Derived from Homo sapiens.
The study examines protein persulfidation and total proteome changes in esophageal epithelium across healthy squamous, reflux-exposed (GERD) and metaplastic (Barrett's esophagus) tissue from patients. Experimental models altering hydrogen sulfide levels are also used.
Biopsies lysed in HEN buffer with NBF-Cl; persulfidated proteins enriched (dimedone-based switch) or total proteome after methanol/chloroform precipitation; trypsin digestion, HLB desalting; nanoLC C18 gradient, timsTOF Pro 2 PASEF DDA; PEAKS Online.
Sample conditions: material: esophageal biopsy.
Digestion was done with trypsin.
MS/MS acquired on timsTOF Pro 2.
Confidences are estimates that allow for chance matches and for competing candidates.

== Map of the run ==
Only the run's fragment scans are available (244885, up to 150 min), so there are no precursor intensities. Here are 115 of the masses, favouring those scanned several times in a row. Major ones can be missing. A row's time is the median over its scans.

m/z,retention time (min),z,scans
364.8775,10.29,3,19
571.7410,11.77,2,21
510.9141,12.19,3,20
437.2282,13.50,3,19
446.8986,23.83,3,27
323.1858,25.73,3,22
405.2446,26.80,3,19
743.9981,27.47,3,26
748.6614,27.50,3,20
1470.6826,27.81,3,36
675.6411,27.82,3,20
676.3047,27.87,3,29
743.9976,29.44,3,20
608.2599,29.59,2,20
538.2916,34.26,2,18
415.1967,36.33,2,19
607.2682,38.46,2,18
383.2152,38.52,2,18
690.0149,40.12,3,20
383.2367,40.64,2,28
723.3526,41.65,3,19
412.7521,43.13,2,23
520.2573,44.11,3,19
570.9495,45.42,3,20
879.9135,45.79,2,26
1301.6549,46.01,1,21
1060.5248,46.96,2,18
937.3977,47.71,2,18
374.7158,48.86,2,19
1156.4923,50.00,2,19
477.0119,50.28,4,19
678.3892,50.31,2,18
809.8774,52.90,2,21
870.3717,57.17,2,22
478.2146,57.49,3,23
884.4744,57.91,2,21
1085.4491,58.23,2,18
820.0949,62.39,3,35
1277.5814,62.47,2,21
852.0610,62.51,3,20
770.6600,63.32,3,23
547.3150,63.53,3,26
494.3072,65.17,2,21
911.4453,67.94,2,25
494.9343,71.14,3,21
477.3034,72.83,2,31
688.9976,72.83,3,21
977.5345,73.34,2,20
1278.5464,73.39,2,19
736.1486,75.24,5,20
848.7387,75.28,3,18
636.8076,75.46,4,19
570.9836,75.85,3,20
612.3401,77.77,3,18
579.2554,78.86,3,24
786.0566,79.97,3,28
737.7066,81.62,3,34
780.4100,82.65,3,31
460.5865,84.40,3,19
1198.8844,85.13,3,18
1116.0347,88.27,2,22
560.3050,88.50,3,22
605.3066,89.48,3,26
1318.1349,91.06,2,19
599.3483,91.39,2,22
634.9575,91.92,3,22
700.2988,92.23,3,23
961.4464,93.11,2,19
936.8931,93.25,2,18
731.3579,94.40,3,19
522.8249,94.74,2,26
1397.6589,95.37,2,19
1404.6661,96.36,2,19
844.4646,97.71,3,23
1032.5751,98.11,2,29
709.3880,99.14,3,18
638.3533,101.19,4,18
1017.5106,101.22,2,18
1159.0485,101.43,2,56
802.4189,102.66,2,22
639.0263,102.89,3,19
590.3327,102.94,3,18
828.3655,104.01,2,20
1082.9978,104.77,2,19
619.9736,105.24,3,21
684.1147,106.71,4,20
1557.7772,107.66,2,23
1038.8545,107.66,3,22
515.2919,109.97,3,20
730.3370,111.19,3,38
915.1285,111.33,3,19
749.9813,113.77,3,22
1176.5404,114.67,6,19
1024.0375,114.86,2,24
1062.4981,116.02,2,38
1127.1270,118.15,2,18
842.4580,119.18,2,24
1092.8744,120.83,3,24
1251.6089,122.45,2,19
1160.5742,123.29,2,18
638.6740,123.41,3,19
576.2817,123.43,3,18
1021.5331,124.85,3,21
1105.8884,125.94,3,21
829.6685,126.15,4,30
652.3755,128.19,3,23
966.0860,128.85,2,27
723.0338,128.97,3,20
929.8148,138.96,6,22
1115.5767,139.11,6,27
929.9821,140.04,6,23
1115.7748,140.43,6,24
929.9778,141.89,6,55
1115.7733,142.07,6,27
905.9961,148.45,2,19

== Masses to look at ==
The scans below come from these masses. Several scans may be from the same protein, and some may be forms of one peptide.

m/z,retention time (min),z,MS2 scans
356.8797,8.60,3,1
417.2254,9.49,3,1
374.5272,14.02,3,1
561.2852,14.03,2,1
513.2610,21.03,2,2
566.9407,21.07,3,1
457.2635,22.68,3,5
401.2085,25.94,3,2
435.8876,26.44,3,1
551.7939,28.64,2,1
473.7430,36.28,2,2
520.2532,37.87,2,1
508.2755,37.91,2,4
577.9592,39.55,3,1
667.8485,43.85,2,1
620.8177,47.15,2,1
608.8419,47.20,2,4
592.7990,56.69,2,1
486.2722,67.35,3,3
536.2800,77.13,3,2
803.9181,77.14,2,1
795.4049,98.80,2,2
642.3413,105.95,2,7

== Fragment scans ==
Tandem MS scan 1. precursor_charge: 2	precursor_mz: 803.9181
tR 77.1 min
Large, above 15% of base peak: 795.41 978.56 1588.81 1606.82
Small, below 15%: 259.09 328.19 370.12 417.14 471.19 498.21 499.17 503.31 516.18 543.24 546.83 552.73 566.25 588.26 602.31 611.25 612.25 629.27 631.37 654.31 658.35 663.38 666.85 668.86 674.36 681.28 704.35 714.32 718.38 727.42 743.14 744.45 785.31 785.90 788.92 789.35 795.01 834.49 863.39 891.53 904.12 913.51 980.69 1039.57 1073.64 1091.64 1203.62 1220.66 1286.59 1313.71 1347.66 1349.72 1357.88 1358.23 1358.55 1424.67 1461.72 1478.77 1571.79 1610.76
Matched peaks: 503.31 y4; 631.37 y5 +Q; 744.45 y6 +L; 891.53 y7 +F; 978.56 y8 +S; 1091.64 y9 +L; 1349.72 y11 +EE; 1478.77 y12 +E; 629.27 b5; 863.39 b7 +SF; 1347.66 b11; 727.42 y6-NH3; 1073.64 y9-H2O; 666.85 y11-NH3 2+; 370.12 b3-NH3; 499.17 b4-NH3; 612.25 b5-NH3; 795.41 precursor-NH3 2+; 1606.82 precursor
Rank 1: QEEELSFLQDKLK
Confidence: confident
Protein: Periplakin (PPL, O60437)

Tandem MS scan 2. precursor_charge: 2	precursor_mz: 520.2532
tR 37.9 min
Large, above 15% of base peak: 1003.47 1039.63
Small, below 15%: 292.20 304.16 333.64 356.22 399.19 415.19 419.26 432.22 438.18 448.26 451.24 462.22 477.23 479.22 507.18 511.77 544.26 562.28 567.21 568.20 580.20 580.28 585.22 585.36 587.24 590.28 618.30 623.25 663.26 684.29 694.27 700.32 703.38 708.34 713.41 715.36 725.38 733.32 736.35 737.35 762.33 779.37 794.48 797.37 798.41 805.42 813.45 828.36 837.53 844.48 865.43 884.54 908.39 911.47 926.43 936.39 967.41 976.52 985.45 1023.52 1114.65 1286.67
Matched peaks: 304.16 y2 +ER; 432.22 y3 +Q; 585.22 y4 +E(al); 684.29 y5 +V; 797.37 y6 +L; 399.19 y6 2+; 926.43 y7 +E; 356.22 b3 +LEL; 736.35 b6 +VE(al)Q; 415.19 y3-NH3; 567.21 y4-H2O; 568.20 y4-NH3; 333.64 y5-H2O 2+; 779.37 y6-H2O; 908.39 y7-H2O; 590.28 b5-H2O
Rank 1: LELVEQER with an aluminium ion in place of three protons (+23.958 Da) (unlocalised)
Confidence: fairly confident
Protein: Periplakin (PPL, O60437)

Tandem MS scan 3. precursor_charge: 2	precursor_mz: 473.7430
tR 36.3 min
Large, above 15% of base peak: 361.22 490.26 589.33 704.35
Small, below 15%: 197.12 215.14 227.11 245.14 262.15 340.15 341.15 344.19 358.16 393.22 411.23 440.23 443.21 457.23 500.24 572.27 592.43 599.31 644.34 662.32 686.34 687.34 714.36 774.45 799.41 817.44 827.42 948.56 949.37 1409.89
Matched peaks: 262.15 y2 +SR; 361.22 y3 +V; 490.26 y4 +E; 589.33 y5 +V; 704.35 y6 +D; 817.44 y7 +L; 358.16 b3 +ELD; 457.23 b4 +V; 344.19 y3-NH3; 686.34 y6-H2O; 687.34 y6-NH3; 340.15 b3-H2O; 215.14 a2; 443.21 internal DVEV
Rank 1: ELDVEVSR
Confidence: confident
Protein: Periplakin (PPL, O60437)

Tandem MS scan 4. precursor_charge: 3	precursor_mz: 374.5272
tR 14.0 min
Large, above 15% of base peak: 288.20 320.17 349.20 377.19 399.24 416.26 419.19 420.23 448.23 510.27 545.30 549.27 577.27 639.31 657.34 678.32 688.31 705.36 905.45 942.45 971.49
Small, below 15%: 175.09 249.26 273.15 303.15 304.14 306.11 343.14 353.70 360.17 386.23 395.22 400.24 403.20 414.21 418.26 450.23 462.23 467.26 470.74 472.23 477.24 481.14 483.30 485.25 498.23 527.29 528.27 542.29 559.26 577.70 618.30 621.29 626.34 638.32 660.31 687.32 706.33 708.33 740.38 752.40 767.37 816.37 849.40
Matched peaks: 288.20 y2 +LR; 416.26 y3 +Q; 545.30 y4 +E; 273.15 y4 2+; 320.17 b2 +YR; 377.19 b3 +G; 448.23 b4 +A; 577.27 b5 +E; 399.24 y3-NH3; 527.29 y4-H2O; 528.27 y4-NH3; 303.15 b2-NH3; 360.17 b3-NH3; 559.26 b5-H2O; 688.31 b6-H2O; 816.37 b7-H2O; 349.20 a3; 420.23 a4; 549.27 a5; 414.21 internal RGAE
Rank 1: YRGAEEQLR
Confidence: confident
Protein: Periplakin (PPL, O60437)

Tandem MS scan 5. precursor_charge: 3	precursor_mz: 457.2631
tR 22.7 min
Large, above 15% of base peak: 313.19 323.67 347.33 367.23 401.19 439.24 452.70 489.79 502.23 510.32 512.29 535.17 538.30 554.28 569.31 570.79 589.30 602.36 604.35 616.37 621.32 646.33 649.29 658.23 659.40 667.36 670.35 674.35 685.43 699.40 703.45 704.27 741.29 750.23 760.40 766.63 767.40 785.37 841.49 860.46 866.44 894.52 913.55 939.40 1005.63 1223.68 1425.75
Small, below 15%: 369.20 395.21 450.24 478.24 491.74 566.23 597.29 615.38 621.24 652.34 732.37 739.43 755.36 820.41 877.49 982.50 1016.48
Matched peaks: 604.35 y5; 703.45 y6 +V; 439.24 b4; 538.30 b5 +V; 667.36 b6 +E; 894.52 b8 +VK; 1223.68 b11 +EVT; 685.43 y6-H2O; 913.55 y8-H2O; 877.49 b8-NH3
Rank 1: RGPQVEVKEVTK
Confidence: fairly confident
Protein: Periplakin (PPL, O60437)

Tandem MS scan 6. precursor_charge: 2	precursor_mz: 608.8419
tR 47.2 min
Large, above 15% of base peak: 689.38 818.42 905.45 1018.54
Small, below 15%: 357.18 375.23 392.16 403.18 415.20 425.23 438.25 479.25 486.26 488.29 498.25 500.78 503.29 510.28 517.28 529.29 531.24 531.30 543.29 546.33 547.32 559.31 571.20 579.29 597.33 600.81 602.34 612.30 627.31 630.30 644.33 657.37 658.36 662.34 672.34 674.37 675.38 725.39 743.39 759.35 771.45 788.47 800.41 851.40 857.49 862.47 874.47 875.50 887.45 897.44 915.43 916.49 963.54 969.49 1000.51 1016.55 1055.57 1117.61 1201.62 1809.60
Matched peaks: 375.23 y3 +VEK; 503.29 y4 +Q; 602.34 y5 +V; 689.38 y6 +S; 818.42 y7 +E; 905.45 y8 +S; 1018.54 y9 +L; 1117.61 y10 +V; 559.31 y10 2+; 486.26 y4-NH3; 800.41 y7-H2O; 887.45 y8-H2O; 1000.51 y9-H2O; 500.78 y9-H2O 2+; 510.28 b5-H2O; 597.33 b6-H2O; 403.18 internal SESV
Rank 1: VVLSESVQVEK
Confidence: confident
Protein: Periplakin (PPL, O60437)

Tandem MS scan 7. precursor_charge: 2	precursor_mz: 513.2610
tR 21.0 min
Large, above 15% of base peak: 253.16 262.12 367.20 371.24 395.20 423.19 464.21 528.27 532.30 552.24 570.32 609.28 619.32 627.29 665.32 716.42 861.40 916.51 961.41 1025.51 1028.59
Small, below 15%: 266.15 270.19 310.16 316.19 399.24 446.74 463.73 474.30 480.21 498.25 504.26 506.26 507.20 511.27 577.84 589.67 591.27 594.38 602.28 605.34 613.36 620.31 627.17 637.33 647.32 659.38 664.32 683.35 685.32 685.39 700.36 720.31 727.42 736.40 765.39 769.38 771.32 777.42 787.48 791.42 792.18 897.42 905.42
Matched peaks: no assignments
Rank 1: unassigned

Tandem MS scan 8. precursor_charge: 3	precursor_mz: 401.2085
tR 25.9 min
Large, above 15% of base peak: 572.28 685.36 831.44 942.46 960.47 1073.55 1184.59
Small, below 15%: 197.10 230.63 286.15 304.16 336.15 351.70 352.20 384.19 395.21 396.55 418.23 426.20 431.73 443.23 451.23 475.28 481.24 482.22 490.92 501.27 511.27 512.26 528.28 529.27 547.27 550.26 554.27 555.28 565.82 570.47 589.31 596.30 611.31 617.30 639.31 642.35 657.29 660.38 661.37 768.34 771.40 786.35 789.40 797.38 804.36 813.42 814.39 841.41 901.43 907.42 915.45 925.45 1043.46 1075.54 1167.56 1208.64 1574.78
Matched peaks: 304.16 y2 +ER; 230.63 y3 2+ +R; 589.31 y4 +E; 351.70 y5 2+ +L; 831.44 y6 +E; 960.47 y7 +E; 1073.55 y8 +L; 286.15 y2-H2O; 443.23 y3-NH3; 572.28 y4-NH3; 685.36 y5-NH3; 813.42 y6-H2O; 814.39 y6-NH3; 942.46 y7-H2O; 528.28 y8-H2O 2+; 482.22 b4-H2O; 596.30 b5-NH3; 395.21 precursor-H2O 3+
Rank 1: QLEELERER
Confidence: confident
Protein: Periplakin (PPL, O60437)

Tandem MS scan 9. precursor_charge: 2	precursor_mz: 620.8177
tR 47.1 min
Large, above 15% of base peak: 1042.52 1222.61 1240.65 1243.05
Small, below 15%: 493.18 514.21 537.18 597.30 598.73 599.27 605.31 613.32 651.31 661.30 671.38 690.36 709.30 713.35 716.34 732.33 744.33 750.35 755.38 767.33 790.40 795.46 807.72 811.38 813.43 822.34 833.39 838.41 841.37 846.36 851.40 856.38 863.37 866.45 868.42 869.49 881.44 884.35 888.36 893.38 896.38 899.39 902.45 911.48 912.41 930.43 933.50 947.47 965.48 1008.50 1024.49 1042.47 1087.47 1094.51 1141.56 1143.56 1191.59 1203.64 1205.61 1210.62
Matched peaks: no assignments
Rank 1: no confident match

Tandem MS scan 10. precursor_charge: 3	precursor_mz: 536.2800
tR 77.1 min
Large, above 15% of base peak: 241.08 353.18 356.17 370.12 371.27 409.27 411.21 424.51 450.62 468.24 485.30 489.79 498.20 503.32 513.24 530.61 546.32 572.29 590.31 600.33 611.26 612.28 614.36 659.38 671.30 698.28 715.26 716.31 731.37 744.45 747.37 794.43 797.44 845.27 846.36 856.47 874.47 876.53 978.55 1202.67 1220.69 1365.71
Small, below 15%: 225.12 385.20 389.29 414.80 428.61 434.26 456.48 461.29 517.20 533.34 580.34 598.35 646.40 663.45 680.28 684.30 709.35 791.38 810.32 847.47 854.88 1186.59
Same neutral mass as scan 1, in a different charge state and at about the same time. Recurring here: that scan's y4, y6 and y8.
Matched peaks: 503.32 y4; 744.45 y6 +LQ; 978.55 y8 +SF; 489.79 y8 2+; 546.32 y9 2+ +L; 1220.69 y10 +E; 716.31 b6; 371.27 y3-NH3; 614.36 y5-NH3; 1202.67 y10-H2O; 731.37 y12-NH3 2+; 241.08 b2-NH3; 370.12 b3-NH3; 611.26 b5-H2O; 846.36 b7-NH3; 530.61 precursor-NH3 3+
Rank 1: QEEELSFLQDKLK
Confidence: confident
Protein: Periplakin (PPL, O60437)

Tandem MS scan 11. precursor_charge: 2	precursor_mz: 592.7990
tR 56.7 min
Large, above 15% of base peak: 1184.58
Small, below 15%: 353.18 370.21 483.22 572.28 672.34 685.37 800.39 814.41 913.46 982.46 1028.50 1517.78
Matched peaks: 483.22 b4; 572.28 y4-NH3; 685.37 y5-NH3; 814.41 y6-NH3; 1184.58 precursor
Rank 1: (pyro)-QLEELERER
Confidence: tentative
Protein: Periplakin (PPL, O60437), if the peptide is right

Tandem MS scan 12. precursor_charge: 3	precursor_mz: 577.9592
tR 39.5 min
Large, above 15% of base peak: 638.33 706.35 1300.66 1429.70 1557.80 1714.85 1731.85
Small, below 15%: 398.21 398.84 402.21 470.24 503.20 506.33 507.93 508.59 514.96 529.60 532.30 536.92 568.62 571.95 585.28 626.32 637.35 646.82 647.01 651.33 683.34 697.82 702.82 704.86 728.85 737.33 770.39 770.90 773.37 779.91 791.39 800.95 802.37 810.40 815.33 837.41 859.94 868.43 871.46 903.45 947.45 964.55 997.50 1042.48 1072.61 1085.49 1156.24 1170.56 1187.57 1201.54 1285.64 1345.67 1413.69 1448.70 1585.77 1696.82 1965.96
Matched peaks: 398.21 y3 +NHK; 1187.57 y9; 1300.66 y10 +L; 1429.70 y11 +E; 1557.80 y12 +K; 1448.70 b12; 1585.77 b13 +H; 1170.56 y9-NH3; 585.28 y9-H2O 2+; 706.35 y11-H2O 2+; 770.39 y12-H2O 2+; 770.90 y12-NH3 2+; 903.45 b8-NH3; 571.95 precursor-H2O 3+; 1731.85 precursor
Rank 1: SSKELDFLREENHK
Confidence: confident
Protein: Periplakin (PPL, O60437)

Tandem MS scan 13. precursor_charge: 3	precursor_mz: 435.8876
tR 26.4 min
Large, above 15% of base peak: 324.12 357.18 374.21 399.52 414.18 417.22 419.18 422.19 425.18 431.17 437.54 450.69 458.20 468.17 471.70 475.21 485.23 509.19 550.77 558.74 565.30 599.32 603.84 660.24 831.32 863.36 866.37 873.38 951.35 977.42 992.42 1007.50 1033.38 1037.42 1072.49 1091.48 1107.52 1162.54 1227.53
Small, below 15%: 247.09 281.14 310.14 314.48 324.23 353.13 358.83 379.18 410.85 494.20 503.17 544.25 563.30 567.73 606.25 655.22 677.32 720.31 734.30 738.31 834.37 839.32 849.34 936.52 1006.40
Matched peaks: 374.21 y3 +QAR; 599.32 y5 +PQ; 738.31 y6 +D(al); 866.37 y7 +Q; 1107.52 y9 +LQ; 720.31 y6-H2O; 849.34 y7-NH3; 425.18 y7-NH3 2+; 977.42 y8-NH3; 509.19 internal LQQD(al)
Rank 1: VVLQQDPQQAR plus an aluminium ion in place of three protons (+23.958 Da), site not determined
Confidence: fairly confident
Protein: Periplakin (PPL, O60437)

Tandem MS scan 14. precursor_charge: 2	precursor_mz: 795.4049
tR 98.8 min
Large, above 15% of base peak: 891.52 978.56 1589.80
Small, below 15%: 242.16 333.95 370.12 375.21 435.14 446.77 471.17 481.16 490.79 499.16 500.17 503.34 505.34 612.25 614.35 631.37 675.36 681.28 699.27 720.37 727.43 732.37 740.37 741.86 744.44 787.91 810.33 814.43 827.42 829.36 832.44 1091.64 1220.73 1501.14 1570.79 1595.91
Compared with scan 1, the neutral mass is about 17.03 Da lighter. Shared peaks include scan 1's y5, y6, y7, y8 and y9. Shifted by that mass: scan 1's b5 to 612.25.
Matched peaks: 631.37 y5; 744.44 y6 +L; 891.52 y7 +F; 978.56 y8 +S; 1091.64 y9 +L; 675.36 y11 2+ +EE; 370.12 b3 +(pyro)-QEE; 499.16 b4 +E; 612.25 b5 +L; 699.27 b6 +S; 614.35 y5-NH3; 727.43 y6-NH3; 481.16 b4-H2O; 681.28 b6-H2O; 471.17 a4; 1589.80 precursor
Rank 1: (pyro)-QEEELSFLQDKLK
Confidence: confident
Protein: Periplakin (PPL, O60437)

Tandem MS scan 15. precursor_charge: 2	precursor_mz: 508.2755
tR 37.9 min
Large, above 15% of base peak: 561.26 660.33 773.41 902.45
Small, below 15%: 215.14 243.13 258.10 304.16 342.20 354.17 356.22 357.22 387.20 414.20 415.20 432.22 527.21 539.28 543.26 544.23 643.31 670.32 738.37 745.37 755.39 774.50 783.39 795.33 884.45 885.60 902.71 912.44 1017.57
Compared with scan 2, this peptide measures about 23.96 Da lighter. Shared peaks include that scan's b3, y2 and y3. Shifted by that mass: that scan's y4 to 561.26, y5 to 660.33, y6 to 773.41.
Matched peaks: 304.16 y2 +ER; 432.22 y3 +Q; 561.26 y4 +E; 660.33 y5 +V; 773.41 y6 +L; 902.45 y7 +E; 243.13 b2 +LE; 356.22 b3 +L; 414.20 y3-H2O; 415.20 y3-NH3; 543.26 y4-H2O; 544.23 y4-NH3; 643.31 y5-NH3; 755.39 y6-H2O; 884.45 y7-H2O; 215.14 a2; 342.20 internal ELV
Rank 1: LELVEQER
Confidence: confident
Protein: Periplakin (PPL, O60437)

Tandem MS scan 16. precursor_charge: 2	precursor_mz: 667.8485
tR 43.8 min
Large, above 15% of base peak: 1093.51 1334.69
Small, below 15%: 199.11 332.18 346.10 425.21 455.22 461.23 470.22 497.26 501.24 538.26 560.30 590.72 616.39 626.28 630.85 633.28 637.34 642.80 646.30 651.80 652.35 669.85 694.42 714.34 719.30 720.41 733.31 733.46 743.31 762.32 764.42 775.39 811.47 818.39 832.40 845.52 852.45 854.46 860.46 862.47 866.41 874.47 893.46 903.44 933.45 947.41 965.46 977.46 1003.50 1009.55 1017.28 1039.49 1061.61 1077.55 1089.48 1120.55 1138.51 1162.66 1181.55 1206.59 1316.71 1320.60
Matched peaks: 832.40 y7; 903.44 y8 +A; 1093.51 y9 +W(kyn); 1206.59 y10 +I; 616.39 b5; 874.47 b7 +EE; 1003.50 b8 +E; 538.26 y9-H2O 2+; 1334.69 precursor
Rank 1: KIW(kyn)ALEEENAK
Confidence: fairly confident
Protein: Periplakin (PPL, O60437)

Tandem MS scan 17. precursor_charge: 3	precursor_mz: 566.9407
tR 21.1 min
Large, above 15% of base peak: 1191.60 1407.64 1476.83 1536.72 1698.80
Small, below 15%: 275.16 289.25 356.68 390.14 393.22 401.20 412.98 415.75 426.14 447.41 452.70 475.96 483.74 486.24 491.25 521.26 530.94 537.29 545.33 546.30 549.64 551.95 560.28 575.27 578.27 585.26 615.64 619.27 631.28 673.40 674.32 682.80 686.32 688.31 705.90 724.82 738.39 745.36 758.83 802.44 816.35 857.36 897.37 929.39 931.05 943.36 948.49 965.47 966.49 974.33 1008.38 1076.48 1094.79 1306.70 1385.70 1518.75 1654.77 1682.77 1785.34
Matched peaks: 673.40 y5; 802.44 y6 +E; 965.47 y7 +M(diox); 1407.64 y11; 393.22 b3 +YKT; 897.37 b7; 1698.80 precursor; 390.14 internal PEM(diox)
Rank 1: YKTDPEM(diox)EKELQR
Confidence: doubtful
Protein: Periplakin (PPL, O60437), if the peptide is right

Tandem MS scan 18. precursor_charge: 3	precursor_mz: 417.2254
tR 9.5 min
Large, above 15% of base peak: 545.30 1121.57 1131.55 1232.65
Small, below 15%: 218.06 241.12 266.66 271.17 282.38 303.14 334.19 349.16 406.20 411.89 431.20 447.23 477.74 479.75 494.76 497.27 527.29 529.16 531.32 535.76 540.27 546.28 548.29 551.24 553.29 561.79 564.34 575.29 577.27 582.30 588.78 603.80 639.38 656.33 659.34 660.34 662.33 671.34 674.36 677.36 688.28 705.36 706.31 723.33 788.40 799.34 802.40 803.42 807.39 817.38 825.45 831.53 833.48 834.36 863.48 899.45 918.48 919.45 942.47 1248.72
Matched peaks: 545.30 y4; 802.40 y7 +GAE; 479.75 y8 2+ +R; 1121.57 y9 +Y; 705.36 b6; 271.17 y2-NH3; 527.29 y4-H2O; 656.33 y5-H2O; 817.38 b7-NH3
Rank 1: KYRGAEEQLR
Confidence: fairly confident
Protein: Periplakin (PPL, O60437)

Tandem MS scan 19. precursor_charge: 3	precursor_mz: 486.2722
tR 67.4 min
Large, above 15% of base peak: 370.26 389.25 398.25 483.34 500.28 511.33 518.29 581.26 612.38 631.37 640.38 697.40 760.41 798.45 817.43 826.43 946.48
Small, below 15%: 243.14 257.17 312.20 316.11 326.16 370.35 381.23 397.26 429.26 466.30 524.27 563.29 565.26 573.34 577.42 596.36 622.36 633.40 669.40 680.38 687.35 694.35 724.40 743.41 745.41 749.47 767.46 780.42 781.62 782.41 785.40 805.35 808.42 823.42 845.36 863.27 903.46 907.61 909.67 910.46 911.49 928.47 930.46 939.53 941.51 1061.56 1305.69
Matched peaks: 389.25 y3 +TLR; 518.29 y4 +E; 631.37 y5 +L; 760.41 y6 +E; 817.43 y7 +G; 946.48 y8 +E; 398.25 b3 +RQL; 511.33 b4 +L; 640.38 b5 +E; 697.40 b6 +G; 826.43 b7 +E; 939.53 b8 +L; 500.28 y4-H2O; 928.47 y8-H2O; 622.36 b5-H2O; 808.42 b7-H2O; 257.17 a2; 370.26 a3; 483.34 a4; 612.38 a5; 669.40 a6; 798.45 a7; 316.11 internal EGE
Rank 1: RQLLEGELETLR
Confidence: confident
Protein: Periplakin (PPL, O60437)

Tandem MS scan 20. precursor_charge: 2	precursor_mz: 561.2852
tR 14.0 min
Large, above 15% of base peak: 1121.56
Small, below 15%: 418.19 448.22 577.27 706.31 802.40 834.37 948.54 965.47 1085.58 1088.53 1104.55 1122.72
Matched peaks: 802.40 y7; 577.27 b5; 706.31 b6 +E; 834.37 b7 +Q
Rank 1: YRGAEEQLR
Confidence: fairly confident
Protein: Periplakin (PPL, O60437)

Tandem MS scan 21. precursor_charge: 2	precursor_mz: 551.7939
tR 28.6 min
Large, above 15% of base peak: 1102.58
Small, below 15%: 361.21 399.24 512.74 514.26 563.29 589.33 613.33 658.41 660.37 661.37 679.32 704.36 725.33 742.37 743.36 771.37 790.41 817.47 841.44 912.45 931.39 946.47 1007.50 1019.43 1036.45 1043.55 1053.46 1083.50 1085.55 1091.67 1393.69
Compared with scan 3, the neutral mass is about 156.10 Da heavier. Shared peaks include that scan's y5 and y6. Moved by the same mass: scan 3's b3 to 514.26 (b4 here), b4 to 613.33 (b5 here).
Matched peaks: 589.33 y5; 704.36 y6 +D; 946.47 y8 +EL; 399.24 b3 +REL; 514.26 b4 +D; 613.33 b5 +V; 742.37 b6 +E; 841.44 b7 +V; 725.33 b6-NH3; 1102.58 precursor
Rank 1: RELDVEVSR
Confidence: confident
Protein: Periplakin (PPL, O60437)

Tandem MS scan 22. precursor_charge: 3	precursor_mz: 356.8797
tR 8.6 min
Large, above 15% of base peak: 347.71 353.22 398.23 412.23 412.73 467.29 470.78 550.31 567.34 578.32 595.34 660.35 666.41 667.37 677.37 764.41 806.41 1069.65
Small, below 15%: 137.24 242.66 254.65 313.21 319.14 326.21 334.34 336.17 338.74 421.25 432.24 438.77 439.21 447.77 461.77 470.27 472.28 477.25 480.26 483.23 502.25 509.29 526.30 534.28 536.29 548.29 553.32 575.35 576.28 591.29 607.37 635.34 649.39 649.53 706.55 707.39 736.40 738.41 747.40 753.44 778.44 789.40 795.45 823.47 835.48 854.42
Matched peaks: 313.21 b2 +RR; 467.29 b4 +GP; 595.34 b5 +Q; 347.71 b6 2+ +V; 823.47 b7 +E; 412.23 b7 2+; 461.77 b8 2+ +V; 738.41 y7-H2O; 578.32 b5-NH3; 806.41 b7-NH3
Rank 1: RRGPQVEVK
Confidence: fairly confident
Protein: Periplakin (PPL, O60437)

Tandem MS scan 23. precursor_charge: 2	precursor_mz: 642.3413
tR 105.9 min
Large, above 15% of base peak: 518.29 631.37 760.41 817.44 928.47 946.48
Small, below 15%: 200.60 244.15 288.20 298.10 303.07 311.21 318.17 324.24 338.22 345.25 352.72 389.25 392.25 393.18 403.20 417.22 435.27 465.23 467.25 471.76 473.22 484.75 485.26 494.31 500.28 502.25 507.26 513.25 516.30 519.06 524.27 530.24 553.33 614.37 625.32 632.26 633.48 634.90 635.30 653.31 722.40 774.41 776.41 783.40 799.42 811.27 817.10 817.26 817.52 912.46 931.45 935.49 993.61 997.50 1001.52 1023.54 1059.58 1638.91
Compared with scan 19, this peptide measures about 173.13 Da lighter. Shared peaks include that scan's y3, y4, y5, y6, y7 and y8. Shifted by that mass: scan 19's b5 to 467.25 (b4 here), b6 to 524.27 (b5 here), b7 to 653.31 (b6 here).
Matched peaks: 288.20 y2 +LR; 389.25 y3 +T; 518.29 y4 +E; 631.37 y5 +L; 760.41 y6 +E; 817.44 y7 +G; 946.48 y8 +E; 1059.58 y9 +L; 467.25 b4; 524.27 b5 +G; 653.31 b6 +E; 500.28 y4-H2O; 799.42 y7-H2O; 928.47 y8-H2O; 465.23 y8-NH3 2+; 635.30 b6-H2O; 625.32 a6
Rank 1: (pyro)-QLLEGELETLR
Confidence: confident
Protein: Periplakin (PPL, O60437)

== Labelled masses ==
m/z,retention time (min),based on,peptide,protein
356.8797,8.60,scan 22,RRGPQVEVK,PPL
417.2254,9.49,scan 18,KYRGAEEQLR,PPL
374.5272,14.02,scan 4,YRGAEEQLR,PPL
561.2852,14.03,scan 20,YRGAEEQLR,PPL
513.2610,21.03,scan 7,unknown,-
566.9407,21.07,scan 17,YKTDPEM(diox)EKELQR (only a guess),"PPL, if the peptide is right"
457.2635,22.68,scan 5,RGPQVEVKEVTK,PPL
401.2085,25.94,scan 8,QLEELERER,PPL
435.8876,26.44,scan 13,VVLQQDPQQAR with an aluminium ion in place of three protons (+23.958 Da); the site is not settled,PPL
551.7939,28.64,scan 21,RELDVEVSR,PPL
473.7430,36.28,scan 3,ELDVEVSR,PPL
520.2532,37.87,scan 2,LELVEQER with an aluminium ion in place of three protons (+23.958 Da); the site is not settled,PPL
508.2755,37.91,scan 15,LELVEQER,PPL
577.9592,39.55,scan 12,SSKELDFLREENHK,PPL
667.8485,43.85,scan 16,KIW(kyn)ALEEENAK,PPL
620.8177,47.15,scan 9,unknown,-
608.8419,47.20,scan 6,VVLSESVQVEK,PPL
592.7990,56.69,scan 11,(pyro)-QLEELERER (uncertain),"PPL, if the peptide is right"
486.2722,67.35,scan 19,RQLLEGELETLR,PPL
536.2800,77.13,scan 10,QEEELSFLQDKLK,PPL
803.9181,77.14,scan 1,QEEELSFLQDKLK,PPL
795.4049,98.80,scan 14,(pyro)-QEEELSFLQDKLK,PPL
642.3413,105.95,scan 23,(pyro)-QLLEGELETLR,PPL

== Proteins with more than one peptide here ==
- Scans 1, 2, 3, 4, 5, 6, 8, 10, 12, 13, 14, 15, 16, 18, 19, 20, 21, 22 and 23: 15 peptides of Periplakin (PPL, O60437). These scans cover residues 1087-1099, 1157-1167, 1193-1210, 1221-1233, 1402-1410, 1447-1457, 1473-1484, 1499-1509, 1531-1539 and 1554-1567 of its 1756 residues. Scans 11 and 17 may belong here too.